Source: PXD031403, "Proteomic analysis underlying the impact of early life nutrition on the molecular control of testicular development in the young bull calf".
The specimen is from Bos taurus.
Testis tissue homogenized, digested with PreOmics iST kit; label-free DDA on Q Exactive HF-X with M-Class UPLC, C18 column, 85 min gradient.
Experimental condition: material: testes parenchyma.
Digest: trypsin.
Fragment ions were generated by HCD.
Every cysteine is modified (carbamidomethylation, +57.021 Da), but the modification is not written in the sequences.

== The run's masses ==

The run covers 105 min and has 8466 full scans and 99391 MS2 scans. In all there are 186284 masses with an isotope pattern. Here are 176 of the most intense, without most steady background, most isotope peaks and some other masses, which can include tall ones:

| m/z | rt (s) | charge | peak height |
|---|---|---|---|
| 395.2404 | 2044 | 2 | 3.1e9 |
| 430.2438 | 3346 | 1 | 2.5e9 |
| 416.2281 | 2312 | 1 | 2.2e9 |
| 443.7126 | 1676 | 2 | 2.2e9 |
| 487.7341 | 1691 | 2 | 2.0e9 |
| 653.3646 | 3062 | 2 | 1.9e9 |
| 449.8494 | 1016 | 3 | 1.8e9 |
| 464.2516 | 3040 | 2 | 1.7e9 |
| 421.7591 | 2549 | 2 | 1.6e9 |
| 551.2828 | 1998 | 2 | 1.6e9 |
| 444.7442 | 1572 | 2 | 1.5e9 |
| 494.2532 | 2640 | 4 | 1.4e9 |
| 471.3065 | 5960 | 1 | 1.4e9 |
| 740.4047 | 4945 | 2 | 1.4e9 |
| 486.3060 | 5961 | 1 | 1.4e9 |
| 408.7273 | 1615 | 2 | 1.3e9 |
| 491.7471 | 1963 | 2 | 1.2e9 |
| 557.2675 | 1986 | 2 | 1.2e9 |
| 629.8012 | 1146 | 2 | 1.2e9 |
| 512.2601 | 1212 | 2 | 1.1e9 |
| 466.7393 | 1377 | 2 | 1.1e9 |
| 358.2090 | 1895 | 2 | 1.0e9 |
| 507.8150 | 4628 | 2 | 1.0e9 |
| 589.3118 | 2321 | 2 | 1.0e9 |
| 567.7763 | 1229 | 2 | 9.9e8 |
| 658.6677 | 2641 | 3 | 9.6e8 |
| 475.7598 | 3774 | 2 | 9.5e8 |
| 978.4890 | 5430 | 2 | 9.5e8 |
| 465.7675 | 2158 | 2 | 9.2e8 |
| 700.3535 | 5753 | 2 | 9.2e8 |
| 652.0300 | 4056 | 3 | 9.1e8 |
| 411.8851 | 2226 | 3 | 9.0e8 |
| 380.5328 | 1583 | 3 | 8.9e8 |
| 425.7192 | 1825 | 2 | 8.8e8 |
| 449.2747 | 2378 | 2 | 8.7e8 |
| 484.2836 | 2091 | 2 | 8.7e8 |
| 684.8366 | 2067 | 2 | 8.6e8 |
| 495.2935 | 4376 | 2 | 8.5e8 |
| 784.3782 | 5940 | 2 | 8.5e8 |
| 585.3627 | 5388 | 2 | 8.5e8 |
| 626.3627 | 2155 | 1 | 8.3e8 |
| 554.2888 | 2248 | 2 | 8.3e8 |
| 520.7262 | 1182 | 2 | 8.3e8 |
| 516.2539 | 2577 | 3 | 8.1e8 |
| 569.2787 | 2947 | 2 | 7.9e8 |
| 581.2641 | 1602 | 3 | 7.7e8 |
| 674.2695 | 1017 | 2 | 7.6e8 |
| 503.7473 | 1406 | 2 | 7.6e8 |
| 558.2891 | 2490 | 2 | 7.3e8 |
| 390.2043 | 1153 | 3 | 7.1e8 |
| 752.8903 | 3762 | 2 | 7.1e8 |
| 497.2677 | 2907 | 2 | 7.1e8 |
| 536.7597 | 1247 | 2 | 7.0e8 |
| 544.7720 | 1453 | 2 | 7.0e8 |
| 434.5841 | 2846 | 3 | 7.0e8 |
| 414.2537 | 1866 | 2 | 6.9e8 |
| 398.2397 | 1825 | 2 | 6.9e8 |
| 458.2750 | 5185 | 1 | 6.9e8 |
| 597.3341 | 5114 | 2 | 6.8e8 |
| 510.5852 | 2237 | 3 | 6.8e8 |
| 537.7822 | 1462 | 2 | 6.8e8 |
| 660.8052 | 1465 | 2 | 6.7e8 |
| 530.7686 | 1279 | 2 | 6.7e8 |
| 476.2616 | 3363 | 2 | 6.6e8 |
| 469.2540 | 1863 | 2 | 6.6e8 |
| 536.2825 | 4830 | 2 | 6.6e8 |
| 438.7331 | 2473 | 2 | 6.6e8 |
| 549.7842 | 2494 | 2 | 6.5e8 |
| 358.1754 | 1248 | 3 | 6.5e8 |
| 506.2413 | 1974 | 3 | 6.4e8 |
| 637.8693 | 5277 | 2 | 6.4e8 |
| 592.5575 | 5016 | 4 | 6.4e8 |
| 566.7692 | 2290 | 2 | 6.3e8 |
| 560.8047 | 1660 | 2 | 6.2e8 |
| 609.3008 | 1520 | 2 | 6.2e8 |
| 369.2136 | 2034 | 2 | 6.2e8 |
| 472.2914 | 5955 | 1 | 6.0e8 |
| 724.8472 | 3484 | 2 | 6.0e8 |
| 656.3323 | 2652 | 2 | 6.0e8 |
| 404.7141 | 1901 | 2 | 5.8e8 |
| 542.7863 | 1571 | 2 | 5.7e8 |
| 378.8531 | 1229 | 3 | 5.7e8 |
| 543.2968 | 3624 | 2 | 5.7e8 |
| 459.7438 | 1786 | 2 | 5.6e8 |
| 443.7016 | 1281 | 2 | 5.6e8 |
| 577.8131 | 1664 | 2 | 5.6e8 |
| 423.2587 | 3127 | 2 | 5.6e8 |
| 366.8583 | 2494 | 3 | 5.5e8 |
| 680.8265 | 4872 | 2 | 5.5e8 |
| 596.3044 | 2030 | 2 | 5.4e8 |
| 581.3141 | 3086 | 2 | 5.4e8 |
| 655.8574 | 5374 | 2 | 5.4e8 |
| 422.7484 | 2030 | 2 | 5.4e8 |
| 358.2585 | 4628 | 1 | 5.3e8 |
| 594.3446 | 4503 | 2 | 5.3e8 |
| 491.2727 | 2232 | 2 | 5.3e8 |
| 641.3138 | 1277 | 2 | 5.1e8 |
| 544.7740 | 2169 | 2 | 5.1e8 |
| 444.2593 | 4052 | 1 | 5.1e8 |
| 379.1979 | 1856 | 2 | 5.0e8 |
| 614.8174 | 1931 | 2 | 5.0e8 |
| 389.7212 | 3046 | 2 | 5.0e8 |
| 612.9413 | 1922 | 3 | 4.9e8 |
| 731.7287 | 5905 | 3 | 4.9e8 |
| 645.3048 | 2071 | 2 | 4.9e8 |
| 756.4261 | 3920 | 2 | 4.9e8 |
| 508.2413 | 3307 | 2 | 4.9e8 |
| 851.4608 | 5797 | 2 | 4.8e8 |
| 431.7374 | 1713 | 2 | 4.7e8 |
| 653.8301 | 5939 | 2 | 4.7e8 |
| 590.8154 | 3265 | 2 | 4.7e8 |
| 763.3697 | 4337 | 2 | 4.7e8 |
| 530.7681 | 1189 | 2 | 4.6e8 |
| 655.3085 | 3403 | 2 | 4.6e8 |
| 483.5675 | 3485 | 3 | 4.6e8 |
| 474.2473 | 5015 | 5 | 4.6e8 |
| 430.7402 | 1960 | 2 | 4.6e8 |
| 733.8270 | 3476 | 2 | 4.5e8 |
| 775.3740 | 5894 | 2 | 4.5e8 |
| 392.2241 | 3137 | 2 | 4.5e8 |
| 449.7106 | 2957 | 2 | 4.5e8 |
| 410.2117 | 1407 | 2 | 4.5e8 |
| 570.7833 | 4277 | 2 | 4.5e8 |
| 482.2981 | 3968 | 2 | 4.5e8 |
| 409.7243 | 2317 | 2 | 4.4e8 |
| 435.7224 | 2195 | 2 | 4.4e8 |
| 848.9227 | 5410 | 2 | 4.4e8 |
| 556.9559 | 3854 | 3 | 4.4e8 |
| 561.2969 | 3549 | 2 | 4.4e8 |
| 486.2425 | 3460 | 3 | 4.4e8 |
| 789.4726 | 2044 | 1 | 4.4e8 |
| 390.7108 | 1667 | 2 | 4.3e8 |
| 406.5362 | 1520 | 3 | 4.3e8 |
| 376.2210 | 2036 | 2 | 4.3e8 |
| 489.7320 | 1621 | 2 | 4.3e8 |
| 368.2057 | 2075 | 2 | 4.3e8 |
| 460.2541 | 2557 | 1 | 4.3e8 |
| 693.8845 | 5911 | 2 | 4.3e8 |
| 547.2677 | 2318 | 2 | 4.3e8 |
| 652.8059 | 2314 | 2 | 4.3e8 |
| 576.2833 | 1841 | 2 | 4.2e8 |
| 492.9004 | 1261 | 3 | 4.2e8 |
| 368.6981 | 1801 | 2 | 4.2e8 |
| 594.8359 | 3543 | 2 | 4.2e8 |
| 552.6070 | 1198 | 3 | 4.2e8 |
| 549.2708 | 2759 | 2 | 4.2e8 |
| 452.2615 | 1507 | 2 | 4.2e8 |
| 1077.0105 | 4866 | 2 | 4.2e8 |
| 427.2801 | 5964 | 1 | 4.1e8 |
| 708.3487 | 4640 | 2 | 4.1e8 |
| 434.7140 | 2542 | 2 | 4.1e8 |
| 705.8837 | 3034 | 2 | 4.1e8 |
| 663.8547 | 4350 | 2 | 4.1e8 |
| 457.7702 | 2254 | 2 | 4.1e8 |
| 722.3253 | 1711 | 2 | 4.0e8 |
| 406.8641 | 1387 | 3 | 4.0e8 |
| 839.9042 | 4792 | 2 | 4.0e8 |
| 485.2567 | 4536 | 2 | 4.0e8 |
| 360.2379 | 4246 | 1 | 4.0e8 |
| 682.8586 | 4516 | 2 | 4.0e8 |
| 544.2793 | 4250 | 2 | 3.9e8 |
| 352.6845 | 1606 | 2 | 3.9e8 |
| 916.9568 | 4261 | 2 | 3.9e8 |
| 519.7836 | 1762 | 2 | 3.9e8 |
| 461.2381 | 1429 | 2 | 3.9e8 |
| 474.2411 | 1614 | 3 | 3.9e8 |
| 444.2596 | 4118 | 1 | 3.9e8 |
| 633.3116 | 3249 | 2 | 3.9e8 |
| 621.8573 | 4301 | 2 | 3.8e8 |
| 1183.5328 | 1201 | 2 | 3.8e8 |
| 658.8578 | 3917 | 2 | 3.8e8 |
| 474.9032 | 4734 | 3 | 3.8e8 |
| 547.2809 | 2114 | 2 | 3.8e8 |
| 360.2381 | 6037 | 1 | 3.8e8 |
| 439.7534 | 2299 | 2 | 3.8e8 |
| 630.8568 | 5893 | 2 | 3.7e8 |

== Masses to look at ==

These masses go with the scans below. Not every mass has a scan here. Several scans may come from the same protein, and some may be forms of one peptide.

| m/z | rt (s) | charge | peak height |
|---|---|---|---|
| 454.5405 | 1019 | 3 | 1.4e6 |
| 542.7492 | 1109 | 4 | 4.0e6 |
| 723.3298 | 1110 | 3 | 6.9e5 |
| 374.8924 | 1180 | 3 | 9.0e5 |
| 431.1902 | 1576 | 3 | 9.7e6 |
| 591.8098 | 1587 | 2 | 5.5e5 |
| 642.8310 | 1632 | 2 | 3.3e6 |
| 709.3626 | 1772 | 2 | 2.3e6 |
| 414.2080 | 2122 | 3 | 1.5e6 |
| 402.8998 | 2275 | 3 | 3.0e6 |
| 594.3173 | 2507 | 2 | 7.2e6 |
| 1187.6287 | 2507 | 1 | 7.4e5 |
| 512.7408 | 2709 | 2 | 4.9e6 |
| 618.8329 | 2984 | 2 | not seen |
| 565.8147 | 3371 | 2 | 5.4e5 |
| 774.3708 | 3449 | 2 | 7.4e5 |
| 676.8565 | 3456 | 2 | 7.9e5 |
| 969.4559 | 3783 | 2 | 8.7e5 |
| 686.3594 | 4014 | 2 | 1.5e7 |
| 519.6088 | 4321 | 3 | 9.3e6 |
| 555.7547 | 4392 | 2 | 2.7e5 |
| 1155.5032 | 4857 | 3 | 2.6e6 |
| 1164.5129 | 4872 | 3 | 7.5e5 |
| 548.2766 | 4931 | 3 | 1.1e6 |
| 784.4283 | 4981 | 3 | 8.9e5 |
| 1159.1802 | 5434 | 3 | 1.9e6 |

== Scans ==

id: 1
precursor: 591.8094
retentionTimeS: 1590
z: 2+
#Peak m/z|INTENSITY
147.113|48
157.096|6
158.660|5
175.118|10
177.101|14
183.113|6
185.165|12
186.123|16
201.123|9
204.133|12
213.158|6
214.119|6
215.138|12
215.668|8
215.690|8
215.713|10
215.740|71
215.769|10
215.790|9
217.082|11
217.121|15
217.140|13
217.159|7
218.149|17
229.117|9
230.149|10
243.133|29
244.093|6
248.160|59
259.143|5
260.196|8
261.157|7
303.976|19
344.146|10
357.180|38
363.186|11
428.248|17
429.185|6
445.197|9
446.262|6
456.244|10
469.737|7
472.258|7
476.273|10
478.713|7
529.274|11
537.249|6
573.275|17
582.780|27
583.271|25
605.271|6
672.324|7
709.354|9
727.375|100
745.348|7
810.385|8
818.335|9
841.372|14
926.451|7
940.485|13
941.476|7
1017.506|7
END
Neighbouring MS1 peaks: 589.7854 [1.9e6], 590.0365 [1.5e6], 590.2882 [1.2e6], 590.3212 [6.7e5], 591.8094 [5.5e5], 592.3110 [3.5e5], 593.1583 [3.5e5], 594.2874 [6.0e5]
Plausible peptides:
1. IENVPTGPNNK, probability 0.99
From: Peptidyl-prolyl cis-trans isomerase H (PPIH, Q0P5D0)
Peak assignments:
m/z 147.113: y1
m/z 215.138: a2
m/z 243.133: b2
m/z 261.157: y2
m/z 357.180: b3
m/z 428.248: a4
m/z 456.244: b4
m/z 472.258: y4
m/z 529.274: y5
m/z 709.354: y7-H2O
m/z 727.375: y7
m/z 940.485: y9

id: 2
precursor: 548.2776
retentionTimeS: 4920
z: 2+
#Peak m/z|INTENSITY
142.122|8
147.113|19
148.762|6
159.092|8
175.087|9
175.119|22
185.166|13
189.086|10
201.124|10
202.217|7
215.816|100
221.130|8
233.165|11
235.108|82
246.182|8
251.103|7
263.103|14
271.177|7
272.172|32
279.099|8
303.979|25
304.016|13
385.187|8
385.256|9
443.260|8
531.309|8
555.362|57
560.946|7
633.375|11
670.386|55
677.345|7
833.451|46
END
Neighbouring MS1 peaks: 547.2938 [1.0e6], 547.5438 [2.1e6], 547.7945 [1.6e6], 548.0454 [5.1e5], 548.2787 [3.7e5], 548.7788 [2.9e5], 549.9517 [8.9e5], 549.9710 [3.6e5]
Plausible peptides:
1. DFYDGLLPR, probability 0.99
From: BCR activator of RhoGEF and GTPase (BCR, A0A3Q1M4M7)
Peak assignments:
m/z 175.119: y1
m/z 235.108: a2
m/z 251.103: int(YD-CO)
m/z 263.103: b2
m/z 272.172: y2
m/z 279.099: int(YD)
m/z 385.256: y3
m/z 555.362: y5
m/z 670.386: y6
m/z 833.451: y7

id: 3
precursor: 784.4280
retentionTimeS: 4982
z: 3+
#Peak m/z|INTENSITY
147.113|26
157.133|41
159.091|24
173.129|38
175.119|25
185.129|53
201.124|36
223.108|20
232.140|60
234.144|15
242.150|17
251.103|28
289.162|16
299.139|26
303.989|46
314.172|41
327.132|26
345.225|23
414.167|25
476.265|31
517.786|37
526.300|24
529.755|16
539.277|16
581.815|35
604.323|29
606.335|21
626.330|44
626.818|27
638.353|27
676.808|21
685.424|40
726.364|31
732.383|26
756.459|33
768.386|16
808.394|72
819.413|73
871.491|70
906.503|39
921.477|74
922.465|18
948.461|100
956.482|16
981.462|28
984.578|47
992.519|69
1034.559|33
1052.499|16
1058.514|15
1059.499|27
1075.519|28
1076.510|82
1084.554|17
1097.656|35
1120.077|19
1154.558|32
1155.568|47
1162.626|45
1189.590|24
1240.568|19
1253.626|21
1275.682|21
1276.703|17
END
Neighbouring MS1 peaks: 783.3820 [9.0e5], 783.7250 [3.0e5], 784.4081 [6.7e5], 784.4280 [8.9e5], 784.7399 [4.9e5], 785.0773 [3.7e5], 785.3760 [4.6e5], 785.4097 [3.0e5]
Plausible peptides:
1. LAEPQTQGNSQVLLDAPIQLSK with an M+1 precursor, probability 0.99
From: ATP-binding cassette sub-family F member 3 (ABCF3, A4FUE2)
Peak assignments:
m/z 147.113: y1
m/z 157.133: a2
m/z 185.129: b2
m/z 234.144: y2
m/z 314.172: b3
m/z 539.277: b5
m/z 685.424: y6
m/z 756.459: y7
m/z 768.386: b7
m/z 808.394: b8-NH3
m/z 871.491: y8
m/z 906.503: y17++
m/z 984.578: y9
m/z 1097.656: y10
m/z 1154.558: b11
m/z 1155.568: b11 iso1
m/z 1253.626: b12

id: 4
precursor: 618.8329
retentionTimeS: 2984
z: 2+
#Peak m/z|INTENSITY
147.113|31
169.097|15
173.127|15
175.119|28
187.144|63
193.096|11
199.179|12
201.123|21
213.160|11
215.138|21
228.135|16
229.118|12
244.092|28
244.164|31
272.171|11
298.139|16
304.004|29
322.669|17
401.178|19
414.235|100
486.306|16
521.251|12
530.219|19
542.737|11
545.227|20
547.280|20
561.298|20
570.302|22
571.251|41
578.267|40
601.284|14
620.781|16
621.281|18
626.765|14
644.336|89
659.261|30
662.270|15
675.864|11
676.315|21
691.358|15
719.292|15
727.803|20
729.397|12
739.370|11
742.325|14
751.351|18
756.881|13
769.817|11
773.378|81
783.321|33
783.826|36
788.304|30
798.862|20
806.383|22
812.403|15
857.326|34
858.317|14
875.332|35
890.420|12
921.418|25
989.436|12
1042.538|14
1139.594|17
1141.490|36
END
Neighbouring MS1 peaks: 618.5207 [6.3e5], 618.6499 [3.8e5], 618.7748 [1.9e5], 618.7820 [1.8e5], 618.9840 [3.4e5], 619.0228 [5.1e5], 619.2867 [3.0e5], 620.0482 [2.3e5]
Plausible peptides:
1. PPAEIQDITPR, probability 0.65
From: GAGE domain-containing protein (A0A3Q1LUN0), if the peptide is right
Peak assignments:
m/z 175.119: y1
m/z 272.171: y2
m/z 486.306: y4
m/z 561.298: y10-H2O++
m/z 570.302: y10++
m/z 729.397: y6
m/z 751.351: b7
m/z 1042.538: y9
m/z 1139.594: y10

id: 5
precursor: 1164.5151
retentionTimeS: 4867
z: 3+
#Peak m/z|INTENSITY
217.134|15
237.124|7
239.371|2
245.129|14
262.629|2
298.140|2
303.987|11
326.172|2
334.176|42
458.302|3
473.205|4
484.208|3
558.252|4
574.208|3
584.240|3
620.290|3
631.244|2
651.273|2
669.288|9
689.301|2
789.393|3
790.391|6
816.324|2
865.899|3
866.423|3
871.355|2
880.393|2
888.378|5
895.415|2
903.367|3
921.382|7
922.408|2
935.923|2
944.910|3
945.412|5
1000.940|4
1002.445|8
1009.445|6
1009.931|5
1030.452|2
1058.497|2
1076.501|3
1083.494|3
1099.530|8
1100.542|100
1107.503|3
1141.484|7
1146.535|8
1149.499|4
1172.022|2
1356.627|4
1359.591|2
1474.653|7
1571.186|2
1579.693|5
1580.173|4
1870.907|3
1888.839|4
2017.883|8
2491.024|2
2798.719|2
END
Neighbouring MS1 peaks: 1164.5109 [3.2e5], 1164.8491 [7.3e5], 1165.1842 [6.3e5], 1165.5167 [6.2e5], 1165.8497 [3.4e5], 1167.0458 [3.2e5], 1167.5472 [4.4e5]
Plausible peptides:
1. TGGEGGDGPDVREEFASNIEPVEM[Oxidation]PEAGEGQPFA, probability 0.90
From: a variant or close relative of GAGE domain-containing protein (A0A3Q1LUN0)
Peak assignments:
m/z 237.124: y2
m/z 298.140: int(PEA)
m/z 326.172: int(EPV)
m/z 334.176: y3
m/z 473.205: int(PVEM[Oxidation])
m/z 484.208: int(PEAGE)
m/z 574.208: b7
m/z 631.244: b8
m/z 888.378: b18++
m/z 935.923: b19-H2O++
m/z 944.910: b19++
m/z 945.412: b19++ iso1
m/z 1000.940: b20-NH3++
m/z 1002.445: y10
m/z 1009.445: b20++
m/z 1107.503: b22++
m/z 1149.499: y11
m/z 1172.022: b23++
m/z 1359.591: y13-H2O
m/z 1474.653: y14
m/z 1571.186: b31-NH3++
m/z 1579.693: b31++
m/z 1888.839: b19
m/z 2017.883: b20

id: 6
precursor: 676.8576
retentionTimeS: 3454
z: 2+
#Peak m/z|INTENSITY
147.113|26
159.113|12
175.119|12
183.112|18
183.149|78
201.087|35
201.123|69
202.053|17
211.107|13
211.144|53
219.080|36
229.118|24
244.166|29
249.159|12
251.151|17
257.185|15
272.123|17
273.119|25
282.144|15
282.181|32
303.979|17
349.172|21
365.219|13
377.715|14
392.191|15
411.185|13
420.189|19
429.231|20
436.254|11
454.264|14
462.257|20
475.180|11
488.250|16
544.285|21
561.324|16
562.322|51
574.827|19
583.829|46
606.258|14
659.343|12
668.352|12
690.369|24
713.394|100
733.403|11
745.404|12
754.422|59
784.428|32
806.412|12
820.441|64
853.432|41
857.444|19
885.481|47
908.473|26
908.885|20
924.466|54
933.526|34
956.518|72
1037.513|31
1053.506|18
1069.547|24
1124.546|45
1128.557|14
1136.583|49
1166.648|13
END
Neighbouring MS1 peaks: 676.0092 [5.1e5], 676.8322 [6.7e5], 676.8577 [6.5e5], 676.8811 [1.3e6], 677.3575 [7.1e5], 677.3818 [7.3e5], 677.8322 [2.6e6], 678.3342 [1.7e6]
Plausible peptides:
1. TGNFISTSTSLPK, probability 0.90
From: U3 small nucleolar RNA-associated protein 18 homolog (UTP18, A0AAA9THB3)
Peak assignments:
m/z 147.113: y1
m/z 244.166: y2
m/z 273.119: b3
m/z 392.191: a4
m/z 420.189: b4
m/z 733.403: y7
m/z 820.441: y8
m/z 933.526: y9
Another precursor seems to contribute: EVAEAYEVLSDK/2 at m/z 676.83, with b2 229.118, y3 349.172, y4 462.257, y5 561.324, y6 690.369, y7 853.432, y8 924.466, y9 1053.506, y10 1124.546

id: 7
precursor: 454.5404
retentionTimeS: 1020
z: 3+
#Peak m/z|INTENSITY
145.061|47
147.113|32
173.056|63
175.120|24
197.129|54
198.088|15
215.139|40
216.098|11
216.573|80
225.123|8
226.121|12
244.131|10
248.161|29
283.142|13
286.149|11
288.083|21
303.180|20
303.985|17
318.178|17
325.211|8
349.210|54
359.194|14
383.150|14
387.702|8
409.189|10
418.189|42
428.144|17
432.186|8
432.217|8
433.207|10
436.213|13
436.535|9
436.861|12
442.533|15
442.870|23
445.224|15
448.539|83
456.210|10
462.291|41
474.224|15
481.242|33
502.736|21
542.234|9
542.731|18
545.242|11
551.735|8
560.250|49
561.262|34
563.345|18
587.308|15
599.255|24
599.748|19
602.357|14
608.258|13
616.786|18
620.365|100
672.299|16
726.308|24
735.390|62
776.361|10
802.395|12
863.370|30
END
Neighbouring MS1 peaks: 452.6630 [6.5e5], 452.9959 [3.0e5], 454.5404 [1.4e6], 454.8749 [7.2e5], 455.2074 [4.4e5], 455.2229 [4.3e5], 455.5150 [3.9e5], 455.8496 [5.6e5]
Plausible peptides:
1. ELDDRDHYGNK, probability 0.99
From: DNA-directed RNA polymerase II subunit RPB2 (POLR2B, A5PJW8)
Peak assignments:
m/z 147.113: y1
m/z 215.139: a2
m/z 225.123: b2-H2O
m/z 244.131: y2-NH3
m/z 318.178: y3
m/z 432.186: b7-H2O++
m/z 436.213: y7-H2O++
m/z 445.224: y7++
m/z 448.539: precursor-H2O+++
m/z 481.242: y4
m/z 502.736: y8++
m/z 542.234: b9-H2O++
m/z 551.735: y9-NH3++
m/z 560.250: y9++
m/z 599.255: b10-H2O++
m/z 599.748: b10-NH3++
m/z 608.258: b10++
m/z 616.786: y10++
m/z 726.308: b6-H2O
m/z 863.370: b7-H2O

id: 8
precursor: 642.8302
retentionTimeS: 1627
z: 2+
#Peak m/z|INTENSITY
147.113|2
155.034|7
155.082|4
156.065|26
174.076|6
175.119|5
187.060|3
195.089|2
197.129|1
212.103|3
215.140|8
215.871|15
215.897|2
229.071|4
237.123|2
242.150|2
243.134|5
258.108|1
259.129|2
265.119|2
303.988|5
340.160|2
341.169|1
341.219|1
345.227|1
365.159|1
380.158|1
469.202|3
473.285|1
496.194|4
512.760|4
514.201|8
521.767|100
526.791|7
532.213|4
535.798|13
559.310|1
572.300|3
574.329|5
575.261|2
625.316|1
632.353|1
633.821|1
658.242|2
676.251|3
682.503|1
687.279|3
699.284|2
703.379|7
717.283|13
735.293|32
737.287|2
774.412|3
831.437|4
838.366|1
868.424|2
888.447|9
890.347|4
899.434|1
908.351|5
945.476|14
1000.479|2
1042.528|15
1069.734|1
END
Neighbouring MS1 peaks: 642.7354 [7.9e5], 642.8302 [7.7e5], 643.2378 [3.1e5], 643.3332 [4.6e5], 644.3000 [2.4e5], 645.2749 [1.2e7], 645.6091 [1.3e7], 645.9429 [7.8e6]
Plausible peptides:
1. LEPGGGAETQAVR, probability 0.99
From: Filamin C (FLNC, A0A3Q1M304)
Peak assignments:
m/z 155.082: int(PG)
m/z 175.119: y1
m/z 212.103: int(PGG)
m/z 215.140: a2
m/z 243.134: b2
m/z 258.108: int(GAE)
m/z 340.160: int(PGGGA)
m/z 345.227: y3
m/z 469.202: int(PGGGAE)
m/z 473.285: y4
m/z 512.760: y11-H2O++
m/z 521.767: y11++
m/z 574.329: y5
m/z 633.821: precursor-H2O++
m/z 703.379: y6
m/z 774.412: y7
m/z 831.437: y8
m/z 888.447: y9
m/z 945.476: y10
m/z 1042.528: y11

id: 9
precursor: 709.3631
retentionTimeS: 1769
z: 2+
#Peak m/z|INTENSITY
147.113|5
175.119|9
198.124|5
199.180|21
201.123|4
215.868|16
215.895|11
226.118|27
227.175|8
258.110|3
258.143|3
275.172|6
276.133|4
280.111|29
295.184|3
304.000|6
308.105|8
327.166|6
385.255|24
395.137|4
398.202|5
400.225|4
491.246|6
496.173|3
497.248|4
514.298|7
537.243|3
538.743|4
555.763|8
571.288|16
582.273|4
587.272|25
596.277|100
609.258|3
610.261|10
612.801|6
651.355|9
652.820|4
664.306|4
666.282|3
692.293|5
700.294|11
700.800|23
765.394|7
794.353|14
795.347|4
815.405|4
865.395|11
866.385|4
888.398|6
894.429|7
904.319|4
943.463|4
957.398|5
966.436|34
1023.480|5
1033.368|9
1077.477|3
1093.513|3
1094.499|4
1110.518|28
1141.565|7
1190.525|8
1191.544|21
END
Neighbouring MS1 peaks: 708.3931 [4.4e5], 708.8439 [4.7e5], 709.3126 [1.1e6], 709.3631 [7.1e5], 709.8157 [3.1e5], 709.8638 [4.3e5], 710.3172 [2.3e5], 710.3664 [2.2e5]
Plausible peptides:
1. LLPQTASTDSEQK, probability 0.99
From: Chromosome 19 C17orf75 homolog (C19H17orf75, E1BCP5)
Peak assignments:
m/z 147.113: y1
m/z 198.124: int(PQ-CO)
m/z 199.180: a2
m/z 226.118: int(PQ)
m/z 227.175: b2
m/z 258.110: int(EQ)
m/z 258.143: y2-NH3
m/z 275.172: y2
m/z 327.166: int(PQT)
m/z 398.202: int(PQTA)
m/z 491.246: y4
m/z 538.743: y10-H2O++
m/z 587.272: y11-H2O++
m/z 596.277: y11++
m/z 652.820: y12++
m/z 794.353: y7
m/z 865.395: y8
m/z 966.436: y9
m/z 1077.477: y10-NH3
m/z 1094.499: y10
m/z 1191.544: y11

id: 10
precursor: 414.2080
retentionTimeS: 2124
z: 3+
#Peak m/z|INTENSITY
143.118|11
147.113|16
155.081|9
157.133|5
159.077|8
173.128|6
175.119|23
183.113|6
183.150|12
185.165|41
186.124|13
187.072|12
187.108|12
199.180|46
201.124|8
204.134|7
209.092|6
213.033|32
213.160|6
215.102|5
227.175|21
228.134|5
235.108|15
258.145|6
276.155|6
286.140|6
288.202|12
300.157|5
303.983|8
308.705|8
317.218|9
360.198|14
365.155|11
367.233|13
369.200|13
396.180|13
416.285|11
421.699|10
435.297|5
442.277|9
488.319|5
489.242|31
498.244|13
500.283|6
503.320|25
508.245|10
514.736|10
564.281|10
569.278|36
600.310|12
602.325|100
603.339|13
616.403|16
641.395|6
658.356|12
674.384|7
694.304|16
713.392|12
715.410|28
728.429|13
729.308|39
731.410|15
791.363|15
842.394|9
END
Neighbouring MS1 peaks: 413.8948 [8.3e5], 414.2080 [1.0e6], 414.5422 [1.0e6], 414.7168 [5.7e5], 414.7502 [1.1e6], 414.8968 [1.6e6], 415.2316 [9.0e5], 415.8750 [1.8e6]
Plausible peptides:
1. LVDALCAEGHR, probability 0.99
From: dTMP kinase (DTYMK, F1MJB1)
Peak assignments:
m/z 175.119: y1
m/z 185.165: a2
m/z 213.160: b2
m/z 286.140: int(VDA)
m/z 300.157: int(DAL)
m/z 365.155: y6++
m/z 369.200: y3
m/z 421.699: y7++
m/z 498.244: y4
m/z 514.736: y9++
m/z 569.278: y5
m/z 729.308: y6
m/z 842.394: y7

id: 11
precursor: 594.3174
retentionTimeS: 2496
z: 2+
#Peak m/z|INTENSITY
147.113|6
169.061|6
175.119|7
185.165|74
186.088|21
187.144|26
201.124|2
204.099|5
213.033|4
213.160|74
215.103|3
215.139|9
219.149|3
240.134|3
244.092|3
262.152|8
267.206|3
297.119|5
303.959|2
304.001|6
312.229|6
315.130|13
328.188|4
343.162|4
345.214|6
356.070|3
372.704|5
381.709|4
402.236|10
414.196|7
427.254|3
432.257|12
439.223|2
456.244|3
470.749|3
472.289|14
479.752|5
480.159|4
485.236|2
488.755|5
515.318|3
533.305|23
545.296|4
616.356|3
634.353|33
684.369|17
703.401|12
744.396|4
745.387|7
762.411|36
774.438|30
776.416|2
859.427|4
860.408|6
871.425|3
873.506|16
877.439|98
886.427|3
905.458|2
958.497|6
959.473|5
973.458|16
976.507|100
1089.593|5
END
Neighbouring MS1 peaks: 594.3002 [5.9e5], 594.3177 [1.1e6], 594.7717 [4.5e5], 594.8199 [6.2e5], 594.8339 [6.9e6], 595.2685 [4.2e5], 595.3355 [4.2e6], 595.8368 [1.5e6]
Plausible peptides:
1. [Acetyl]-SGQVASTLGPTK, probability 0.99
From: GAGE domain-containing protein (A0A3Q1LUN0)
Peak assignments:
m/z 147.113: y1
m/z 169.061: b2-H2O
m/z 297.119: b3-H2O
m/z 315.130: b3
m/z 328.188: y3-NH3
m/z 345.214: y3
m/z 402.236: y4
m/z 414.196: b4
m/z 485.236: b5
m/z 515.318: y5
m/z 616.356: y6
m/z 703.401: y7
m/z 774.438: y8
m/z 873.506: y9

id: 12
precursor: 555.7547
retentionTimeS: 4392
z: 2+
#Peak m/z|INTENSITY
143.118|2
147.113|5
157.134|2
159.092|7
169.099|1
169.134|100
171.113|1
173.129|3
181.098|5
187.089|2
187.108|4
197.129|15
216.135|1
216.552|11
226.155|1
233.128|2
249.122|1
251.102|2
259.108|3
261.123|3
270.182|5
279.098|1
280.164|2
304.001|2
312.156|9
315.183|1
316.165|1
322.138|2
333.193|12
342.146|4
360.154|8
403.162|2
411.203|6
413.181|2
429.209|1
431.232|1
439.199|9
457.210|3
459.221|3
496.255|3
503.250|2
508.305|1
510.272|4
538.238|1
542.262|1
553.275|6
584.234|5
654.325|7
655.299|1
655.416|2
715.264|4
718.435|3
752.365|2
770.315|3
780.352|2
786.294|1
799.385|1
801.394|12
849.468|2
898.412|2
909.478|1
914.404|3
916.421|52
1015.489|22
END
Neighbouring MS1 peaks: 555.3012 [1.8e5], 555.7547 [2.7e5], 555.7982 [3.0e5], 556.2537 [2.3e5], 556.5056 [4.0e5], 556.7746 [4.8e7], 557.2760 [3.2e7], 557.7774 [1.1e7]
Plausible peptides: unidentified

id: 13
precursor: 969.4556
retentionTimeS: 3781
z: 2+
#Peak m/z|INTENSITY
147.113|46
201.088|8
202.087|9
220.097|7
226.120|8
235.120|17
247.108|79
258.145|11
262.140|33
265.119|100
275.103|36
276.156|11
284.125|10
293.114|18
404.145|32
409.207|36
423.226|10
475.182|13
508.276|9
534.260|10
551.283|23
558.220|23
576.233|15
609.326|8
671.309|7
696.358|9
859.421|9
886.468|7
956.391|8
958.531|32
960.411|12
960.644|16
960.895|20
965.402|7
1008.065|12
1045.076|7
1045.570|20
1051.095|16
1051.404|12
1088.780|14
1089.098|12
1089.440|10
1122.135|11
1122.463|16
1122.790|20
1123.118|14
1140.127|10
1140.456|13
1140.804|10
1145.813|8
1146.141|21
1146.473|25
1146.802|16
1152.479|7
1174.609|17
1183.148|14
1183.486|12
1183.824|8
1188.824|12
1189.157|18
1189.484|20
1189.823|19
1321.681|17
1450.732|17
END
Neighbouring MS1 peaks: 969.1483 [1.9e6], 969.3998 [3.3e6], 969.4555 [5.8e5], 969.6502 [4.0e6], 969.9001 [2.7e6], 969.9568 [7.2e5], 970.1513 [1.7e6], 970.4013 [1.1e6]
Plausible peptides:
1. NGCGVEFESPASSTQVLR, probability 0.90
From: Integrin beta-5 (ITGB5, P80747)
Peak assignments:
m/z 958.531: y9
m/z 1045.570: y10
m/z 1174.609: y11
m/z 1321.681: y12
m/z 1450.732: y13

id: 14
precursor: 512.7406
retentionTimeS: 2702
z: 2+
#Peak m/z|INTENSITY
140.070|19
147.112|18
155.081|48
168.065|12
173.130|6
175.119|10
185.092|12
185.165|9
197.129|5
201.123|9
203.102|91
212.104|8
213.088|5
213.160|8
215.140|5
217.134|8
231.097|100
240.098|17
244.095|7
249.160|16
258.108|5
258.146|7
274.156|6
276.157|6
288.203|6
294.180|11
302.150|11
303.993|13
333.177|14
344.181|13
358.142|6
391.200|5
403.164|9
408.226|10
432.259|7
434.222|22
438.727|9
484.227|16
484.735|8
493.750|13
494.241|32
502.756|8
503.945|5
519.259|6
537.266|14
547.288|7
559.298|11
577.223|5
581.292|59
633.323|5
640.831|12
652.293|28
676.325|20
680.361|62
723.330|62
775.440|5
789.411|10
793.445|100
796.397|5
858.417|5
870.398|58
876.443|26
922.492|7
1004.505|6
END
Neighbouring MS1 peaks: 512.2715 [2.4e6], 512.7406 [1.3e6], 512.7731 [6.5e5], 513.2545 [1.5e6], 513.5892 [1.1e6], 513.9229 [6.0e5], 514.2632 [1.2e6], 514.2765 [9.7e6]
Plausible peptides:
1. GPFADENFK, probability 0.99
From: Peptidyl-prolyl cis-trans isomerase H (PPIH, Q0P5D0)
Peak assignments:
m/z 147.112: y1
m/z 155.081: b2
m/z 274.156: a3
m/z 294.180: y2
m/z 302.150: b3
m/z 391.200: y3-NH3
m/z 408.226: y3
m/z 484.227: y8++
m/z 519.259: y4-H2O
m/z 537.266: y4
m/z 652.293: y5
m/z 723.330: y6
m/z 870.398: y7
Another precursor seems to contribute: TEIVFTGEK/2 at m/z 512.27, with b2 231.097, y2 276.157, y3 333.177, b3 344.181, y4 434.222, y5 581.292, y6 680.361, y7 793.445, y8 922.492

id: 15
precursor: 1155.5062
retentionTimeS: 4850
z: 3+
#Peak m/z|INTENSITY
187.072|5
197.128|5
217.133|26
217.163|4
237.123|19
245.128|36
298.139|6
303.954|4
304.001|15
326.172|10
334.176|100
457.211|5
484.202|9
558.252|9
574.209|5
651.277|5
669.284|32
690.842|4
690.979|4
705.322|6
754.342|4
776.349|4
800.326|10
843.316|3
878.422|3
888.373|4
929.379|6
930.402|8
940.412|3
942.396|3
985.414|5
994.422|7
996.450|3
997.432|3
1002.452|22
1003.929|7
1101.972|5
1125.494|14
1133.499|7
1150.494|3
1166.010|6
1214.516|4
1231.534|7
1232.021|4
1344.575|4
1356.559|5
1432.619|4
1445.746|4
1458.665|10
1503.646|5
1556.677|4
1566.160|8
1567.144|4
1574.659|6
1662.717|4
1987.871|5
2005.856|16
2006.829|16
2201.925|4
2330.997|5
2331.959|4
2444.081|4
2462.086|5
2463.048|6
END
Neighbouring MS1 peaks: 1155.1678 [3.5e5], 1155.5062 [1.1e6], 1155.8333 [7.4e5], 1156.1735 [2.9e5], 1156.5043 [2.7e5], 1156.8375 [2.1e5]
Plausible peptides:
1. TGGEGGDGSNVREQFASNIEPVEMPEAGEGQPFA with an M+1 precursor, probability 0.50
2. TGGEGGDGSNVREQFASN[Deamidated]IEPVEMPEAGEGQPFA, probability 0.25
Either deamidation, or the instrument picked a heavier isotope.
From: GAGE domain-containing protein (A0A3Q1LUN0), if the peptide is right
Peak assignments (first sequence):
m/z 187.072: int(GE)
m/z 197.128: int(PV)
m/z 217.133: int(PF-CO)
m/z 237.123: y2
m/z 245.128: int(PF)
m/z 298.139: int(PEA)
m/z 326.172: int(EPV)
m/z 334.176: y3
m/z 457.211: int(PVEM)
m/z 484.202: int(PEAGE)
m/z 574.209: b7
m/z 705.322: y7
m/z 776.349: y8
m/z 888.373: y9-NH3
m/z 930.402: b19-NH3++
m/z 985.414: y10-NH3
m/z 994.422: b20-H2O++
m/z 1002.452: y10
m/z 1133.499: y11
m/z 1166.010: b23++
m/z 1231.534: b24++
m/z 1344.575: b14
m/z 1458.665: y14
m/z 1556.677: b31-H2O++
m/z 1987.871: b20-H2O
m/z 2005.856: b20
m/z 2444.081: b24-H2O
m/z 2462.086: b24

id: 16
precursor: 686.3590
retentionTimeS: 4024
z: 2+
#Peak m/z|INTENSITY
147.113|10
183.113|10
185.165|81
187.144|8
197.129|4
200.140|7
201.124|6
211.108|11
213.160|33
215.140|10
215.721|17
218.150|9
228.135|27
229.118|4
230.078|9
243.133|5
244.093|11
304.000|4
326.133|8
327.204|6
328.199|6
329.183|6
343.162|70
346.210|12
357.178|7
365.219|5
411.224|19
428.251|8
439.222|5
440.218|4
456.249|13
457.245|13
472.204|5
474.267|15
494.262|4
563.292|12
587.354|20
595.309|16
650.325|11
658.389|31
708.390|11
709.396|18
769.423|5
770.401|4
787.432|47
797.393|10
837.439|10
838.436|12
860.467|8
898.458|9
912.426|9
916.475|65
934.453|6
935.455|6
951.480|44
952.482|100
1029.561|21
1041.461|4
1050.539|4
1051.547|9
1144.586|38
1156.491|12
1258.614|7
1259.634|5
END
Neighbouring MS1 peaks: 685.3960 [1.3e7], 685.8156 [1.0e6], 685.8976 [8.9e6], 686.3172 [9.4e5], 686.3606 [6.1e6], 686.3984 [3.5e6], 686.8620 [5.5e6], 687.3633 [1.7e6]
Plausible peptides:
1. LNDLEEALQQAK, probability 0.99
From: Keratin, type II cytoskeletal 2 epidermal (KRT2, P35908, Homo sapiens) (or a close relative), a common contaminant
Peak assignments:
m/z 147.113: y1
m/z 200.140: a2
m/z 201.124: y2-NH3
m/z 211.108: b2-NH3
m/z 215.140: int(LE-CO)
m/z 218.150: y2
m/z 228.135: b2
m/z 229.118: int(DL)
m/z 230.078: int(ND)
m/z 243.133: int(LE)
m/z 326.133: b3-NH3
m/z 328.199: y3-H2O
m/z 329.183: y3-NH3
m/z 343.162: b3
m/z 346.210: y3
m/z 428.251: a4
m/z 439.222: b4-NH3
m/z 456.249: b4
m/z 457.245: y4-NH3
m/z 472.204: int(NDLE)
m/z 474.267: y4
m/z 587.354: y5
m/z 658.389: y6
m/z 769.423: y7-H2O
m/z 770.401: y7-NH3
m/z 787.432: y7
m/z 898.458: b8
m/z 916.475: y8
m/z 1029.561: y9
m/z 1144.586: y10

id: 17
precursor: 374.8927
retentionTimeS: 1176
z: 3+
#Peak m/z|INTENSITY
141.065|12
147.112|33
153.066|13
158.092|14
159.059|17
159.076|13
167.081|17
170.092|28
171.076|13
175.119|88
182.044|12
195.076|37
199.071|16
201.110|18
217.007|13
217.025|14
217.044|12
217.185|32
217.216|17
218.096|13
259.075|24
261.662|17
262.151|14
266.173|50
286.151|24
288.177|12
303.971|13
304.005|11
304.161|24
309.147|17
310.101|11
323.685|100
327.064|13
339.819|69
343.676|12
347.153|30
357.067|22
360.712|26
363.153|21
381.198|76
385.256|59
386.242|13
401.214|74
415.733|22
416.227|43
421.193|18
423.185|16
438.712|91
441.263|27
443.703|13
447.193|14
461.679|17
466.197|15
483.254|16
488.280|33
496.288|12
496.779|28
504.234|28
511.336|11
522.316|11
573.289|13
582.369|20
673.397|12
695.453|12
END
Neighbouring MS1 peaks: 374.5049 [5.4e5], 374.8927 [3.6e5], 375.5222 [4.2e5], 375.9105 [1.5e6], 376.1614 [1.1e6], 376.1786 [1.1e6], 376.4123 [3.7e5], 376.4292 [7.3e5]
Plausible peptides:
1. LQGEIAHVKK, probability 0.60
From: Keratin, type II cytoskeletal 2 epidermal (KRT2, P35908, Homo sapiens) (or a close relative), a common contaminant, if the peptide is right
Peak assignments:
m/z 147.112: y1
m/z 415.733: b8-H2O++
m/z 416.227: b8-NH3++
m/z 441.263: y8++
m/z 496.288: y9-H2O++
m/z 496.779: y9-NH3++
m/z 511.336: y4
m/z 582.369: y5
m/z 695.453: y6

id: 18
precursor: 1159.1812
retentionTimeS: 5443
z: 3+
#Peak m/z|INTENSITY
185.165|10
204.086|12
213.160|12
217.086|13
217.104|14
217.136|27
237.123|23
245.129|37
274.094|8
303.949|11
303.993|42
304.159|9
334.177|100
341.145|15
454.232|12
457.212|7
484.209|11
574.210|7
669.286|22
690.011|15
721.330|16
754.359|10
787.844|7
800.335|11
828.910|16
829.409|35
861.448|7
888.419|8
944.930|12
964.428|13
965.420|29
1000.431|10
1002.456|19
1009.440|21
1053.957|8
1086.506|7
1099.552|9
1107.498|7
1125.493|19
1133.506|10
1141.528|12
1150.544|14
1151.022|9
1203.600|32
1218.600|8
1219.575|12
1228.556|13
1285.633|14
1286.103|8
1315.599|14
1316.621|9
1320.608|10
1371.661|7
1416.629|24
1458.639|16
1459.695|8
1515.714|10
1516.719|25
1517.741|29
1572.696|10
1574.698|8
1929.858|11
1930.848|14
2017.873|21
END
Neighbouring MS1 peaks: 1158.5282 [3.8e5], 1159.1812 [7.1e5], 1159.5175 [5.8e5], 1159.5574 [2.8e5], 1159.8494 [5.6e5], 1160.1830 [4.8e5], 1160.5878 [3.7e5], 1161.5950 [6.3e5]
Relative to scan 5, this peptide measures about 16.00 Da lighter. Shared peaks include scan 5's b7, b19++, b20, b20++, b22++, y2, y3 and y10. Moved by the same mass: that scan's y11 to 1133.506, y14 to 1458.639.
Plausible peptides:
1. TGGEGGDGPDVREEFASNIEPVEMPEAGEGQPFA, probability 0.90
From: a variant or close relative of GAGE domain-containing protein (A0A3Q1LUN0)
Peak assignments:
m/z 237.123: y2
m/z 334.177: y3
m/z 454.232: int(NIEP)
m/z 457.212: int(PVEM)
m/z 574.210: b7
m/z 787.844: b16++
m/z 944.930: b19++
m/z 1000.431: b20-H2O++
m/z 1002.456: y10
m/z 1009.440: b20++
m/z 1107.498: b22++
m/z 1125.493: y33+++
m/z 1133.506: y11
m/z 1228.556: b24-H2O++
m/z 1458.639: y14
m/z 1574.698: b16
m/z 2017.873: b20

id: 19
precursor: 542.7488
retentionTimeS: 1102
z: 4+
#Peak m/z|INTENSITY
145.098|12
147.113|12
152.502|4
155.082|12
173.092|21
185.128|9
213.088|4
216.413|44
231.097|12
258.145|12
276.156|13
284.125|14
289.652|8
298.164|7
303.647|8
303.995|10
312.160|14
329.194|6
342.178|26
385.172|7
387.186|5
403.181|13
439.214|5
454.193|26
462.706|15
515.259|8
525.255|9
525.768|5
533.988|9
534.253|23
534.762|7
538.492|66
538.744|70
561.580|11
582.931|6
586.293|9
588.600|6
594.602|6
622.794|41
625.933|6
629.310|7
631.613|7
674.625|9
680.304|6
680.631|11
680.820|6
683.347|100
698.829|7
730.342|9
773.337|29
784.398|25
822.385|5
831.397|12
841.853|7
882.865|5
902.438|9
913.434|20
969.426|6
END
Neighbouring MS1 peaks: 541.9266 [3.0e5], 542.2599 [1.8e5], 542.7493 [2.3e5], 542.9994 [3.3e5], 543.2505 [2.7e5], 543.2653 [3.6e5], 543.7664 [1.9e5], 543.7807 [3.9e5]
Plausible peptides:
1. KEEVHGEDPVNRDEEEEK, probability 0.99
From: GAGE domain-containing protein (A0A3Q1LUN0)
Peak assignments:
m/z 147.113: y1
m/z 258.145: b2
m/z 276.156: y2
m/z 303.647: b5-NH3++
m/z 312.160: b5++
m/z 387.186: b3
m/z 454.193: b8-NH3++
m/z 462.706: b8++
m/z 538.492: precursor-NH3++++
m/z 538.744: precursor-NH3++++ iso1
m/z 561.580: y14+++
m/z 588.600: b15+++
m/z 594.602: y15+++
m/z 622.794: y10++
m/z 631.613: b16+++
m/z 674.625: b17+++
m/z 680.304: y11++
m/z 680.631: y17+++
m/z 773.337: y13++

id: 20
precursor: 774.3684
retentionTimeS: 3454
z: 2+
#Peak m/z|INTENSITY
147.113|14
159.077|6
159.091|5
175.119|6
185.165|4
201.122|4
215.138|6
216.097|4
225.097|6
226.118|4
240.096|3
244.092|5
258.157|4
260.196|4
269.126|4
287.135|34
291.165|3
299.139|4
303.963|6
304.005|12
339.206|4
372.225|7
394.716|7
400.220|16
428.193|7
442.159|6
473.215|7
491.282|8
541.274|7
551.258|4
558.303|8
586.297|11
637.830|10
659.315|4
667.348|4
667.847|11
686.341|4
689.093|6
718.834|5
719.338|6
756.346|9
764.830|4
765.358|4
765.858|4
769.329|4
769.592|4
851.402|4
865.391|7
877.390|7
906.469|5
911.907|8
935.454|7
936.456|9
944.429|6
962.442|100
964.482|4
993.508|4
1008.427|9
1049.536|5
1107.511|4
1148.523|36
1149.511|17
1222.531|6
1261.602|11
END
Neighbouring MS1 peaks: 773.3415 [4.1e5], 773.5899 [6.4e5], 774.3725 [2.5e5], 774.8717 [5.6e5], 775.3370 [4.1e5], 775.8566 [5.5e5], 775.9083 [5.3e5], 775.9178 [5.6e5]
Plausible peptides:
1. TGQIWPSDGDSLSGK, probability 0.99
From: BCR activator of RhoGEF and GTPase (BCR, A0A3Q1M4M7)
Peak assignments:
m/z 147.113: y1
m/z 159.077: b2
m/z 159.091: immonium W
m/z 201.122: int(SL)
m/z 269.126: b3-H2O
m/z 287.135: b3
m/z 291.165: y3
m/z 372.225: a4
m/z 400.220: b4
m/z 473.215: y10-NH3++
m/z 491.282: y5
m/z 558.303: a5
m/z 586.297: b5
m/z 765.358: precursor-H2O++
m/z 765.858: precursor-NH3++
m/z 865.391: y9
m/z 944.429: y10-H2O
m/z 962.442: y10
m/z 1148.523: y11
m/z 1261.602: y12

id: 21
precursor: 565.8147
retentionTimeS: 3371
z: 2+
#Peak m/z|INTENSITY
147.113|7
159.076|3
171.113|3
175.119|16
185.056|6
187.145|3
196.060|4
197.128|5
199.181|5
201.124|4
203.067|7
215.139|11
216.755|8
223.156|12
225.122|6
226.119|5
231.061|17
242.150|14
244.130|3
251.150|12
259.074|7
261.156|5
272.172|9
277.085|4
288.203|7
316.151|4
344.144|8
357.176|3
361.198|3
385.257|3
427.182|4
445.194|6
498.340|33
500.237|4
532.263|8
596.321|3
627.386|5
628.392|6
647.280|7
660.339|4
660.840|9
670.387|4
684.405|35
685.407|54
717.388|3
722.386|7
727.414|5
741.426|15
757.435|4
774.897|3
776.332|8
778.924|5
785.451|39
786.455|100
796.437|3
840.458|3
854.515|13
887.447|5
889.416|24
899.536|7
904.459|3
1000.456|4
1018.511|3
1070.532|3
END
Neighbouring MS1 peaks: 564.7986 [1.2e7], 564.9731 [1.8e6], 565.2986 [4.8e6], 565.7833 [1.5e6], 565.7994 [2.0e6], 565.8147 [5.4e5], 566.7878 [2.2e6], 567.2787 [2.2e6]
Plausible peptides:
1. LLM[Oxidation]GDLTPVR, probability 0.55
From: ATP-binding cassette sub-family F member 3 (ABCF3, A4FUE2), if the peptide is right
Peak assignments:
m/z 175.119: y1
m/z 199.181: a2
m/z 757.435: y7
m/z 840.458: y8-CH4SO
m/z 887.447: y8-NH3
m/z 904.459: y8
Another precursor seems to contribute: DDITGEPLIR/2 at m/z 564.80, with b2 231.061, y2 288.203, b3 344.144, b4 445.194, y4 498.340, y5 627.386, y6 684.405, y7 785.451

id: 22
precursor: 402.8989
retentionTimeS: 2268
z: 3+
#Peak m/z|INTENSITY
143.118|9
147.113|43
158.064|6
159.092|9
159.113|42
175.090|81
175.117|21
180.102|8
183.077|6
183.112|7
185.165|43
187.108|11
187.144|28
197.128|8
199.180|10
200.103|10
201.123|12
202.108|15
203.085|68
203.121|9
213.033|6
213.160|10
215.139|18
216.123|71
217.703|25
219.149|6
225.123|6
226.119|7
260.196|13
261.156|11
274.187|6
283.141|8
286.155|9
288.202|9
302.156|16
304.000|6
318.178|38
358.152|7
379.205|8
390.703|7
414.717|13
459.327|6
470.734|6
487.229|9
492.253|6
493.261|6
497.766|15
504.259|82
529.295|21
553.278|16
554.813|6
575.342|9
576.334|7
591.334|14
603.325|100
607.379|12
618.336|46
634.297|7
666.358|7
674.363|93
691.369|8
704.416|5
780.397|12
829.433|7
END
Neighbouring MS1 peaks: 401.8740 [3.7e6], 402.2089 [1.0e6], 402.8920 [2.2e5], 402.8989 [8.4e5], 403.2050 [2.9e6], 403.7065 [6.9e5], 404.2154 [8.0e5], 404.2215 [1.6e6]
Plausible peptides:
1. VLTLNHPDAVK, probability 0.99
From: Geranylgeranyl pyrophosphate synthase (GGPS1, P56966)
Peak assignments:
m/z 147.113: y1
m/z 159.113: y3++
m/z 185.165: a2
m/z 213.160: b2
m/z 390.703: y7++
m/z 497.766: y9++
m/z 529.295: y5
m/z 666.358: y6
m/z 780.397: y7

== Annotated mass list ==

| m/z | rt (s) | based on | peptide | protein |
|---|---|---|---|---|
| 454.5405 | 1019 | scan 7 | ELDDRDHYGNK | POLR2B |
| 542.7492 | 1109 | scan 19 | KEEVHGEDPVNRDEEEEK | GAGE domain-containing protein (A0A3Q1LUN0) |
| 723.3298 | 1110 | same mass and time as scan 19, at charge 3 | KEEVHGEDPVNRDEEEEK | GAGE domain-containing protein (A0A3Q1LUN0) |
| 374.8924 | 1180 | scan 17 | LQGEIAHVKK (uncertain) | KRT2 of Homo sapiens (or a close relative), a contaminant, if the peptide is right |
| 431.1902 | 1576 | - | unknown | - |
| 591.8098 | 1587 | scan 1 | IENVPTGPNNK | PPIH |
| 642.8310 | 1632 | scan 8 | LEPGGGAETQAVR | FLNC |
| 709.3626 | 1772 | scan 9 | LLPQTASTDSEQK | C19H17orf75 |
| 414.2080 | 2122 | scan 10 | LVDALCAEGHR | DTYMK |
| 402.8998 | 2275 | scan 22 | VLTLNHPDAVK | GGPS1 |
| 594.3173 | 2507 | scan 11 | [Acetyl]-SGQVASTLGPTK | GAGE domain-containing protein (A0A3Q1LUN0) |
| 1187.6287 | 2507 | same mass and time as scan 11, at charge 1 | [Acetyl]-SGQVASTLGPTK | GAGE domain-containing protein (A0A3Q1LUN0) |
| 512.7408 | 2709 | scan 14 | GPFADENFK | PPIH |
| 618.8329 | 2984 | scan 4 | PPAEIQDITPR (uncertain) | GAGE domain-containing protein (A0A3Q1LUN0), if the peptide is right |
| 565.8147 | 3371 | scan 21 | LLM[Oxidation]GDLTPVR (uncertain) | ABCF3, if the peptide is right |
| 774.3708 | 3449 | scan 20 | TGQIWPSDGDSLSGK | BCR |
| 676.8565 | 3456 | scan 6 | TGNFISTSTSLPK | UTP18 |
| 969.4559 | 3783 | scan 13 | NGCGVEFESPASSTQVLR | ITGB5 |
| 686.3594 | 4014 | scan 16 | LNDLEEALQQAK | KRT2 of Homo sapiens (or a close relative), a contaminant |
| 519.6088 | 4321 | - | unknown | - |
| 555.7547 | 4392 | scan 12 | unknown | - |
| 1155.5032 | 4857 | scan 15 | TGGEGGDGSNVREQFASNIEPVEMPEAGEGQPFA with an M+1 precursor (uncertain) | GAGE domain-containing protein (A0A3Q1LUN0), if the peptide is right |
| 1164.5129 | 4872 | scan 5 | TGGEGGDGPDVREEFASNIEPVEM[Oxidation]PEAGEGQPFA | a variant or close relative of GAGE domain-containing protein (A0A3Q1LUN0) |
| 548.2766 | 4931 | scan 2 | DFYDGLLPR | BCR |
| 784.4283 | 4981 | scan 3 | LAEPQTQGNSQVLLDAPIQLSK with an M+1 precursor | ABCF3 |
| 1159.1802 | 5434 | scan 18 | TGGEGGDGPDVREEFASNIEPVEMPEAGEGQPFA | a variant or close relative of GAGE domain-containing protein (A0A3Q1LUN0) |

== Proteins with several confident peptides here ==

- Scans 1 and 14: 2 peptides of Peptidyl-prolyl cis-trans isomerase H (PPIH, Q0P5D0). These scans cover residues 93-101 and 154-164 of its 177 residues.
- Scans 2 and 20: 2 peptides of BCR activator of RhoGEF and GTPase (BCR, A0A3Q1M4M7). These scans cover residues 417-431 and 570-578 of its 1283 residues.
- Scans 5, 11, 18 and 19: 3 peptides of GAGE domain-containing protein (A0A3Q1LUN0) or of its close relatives. Scans 4 and 15 may belong here too.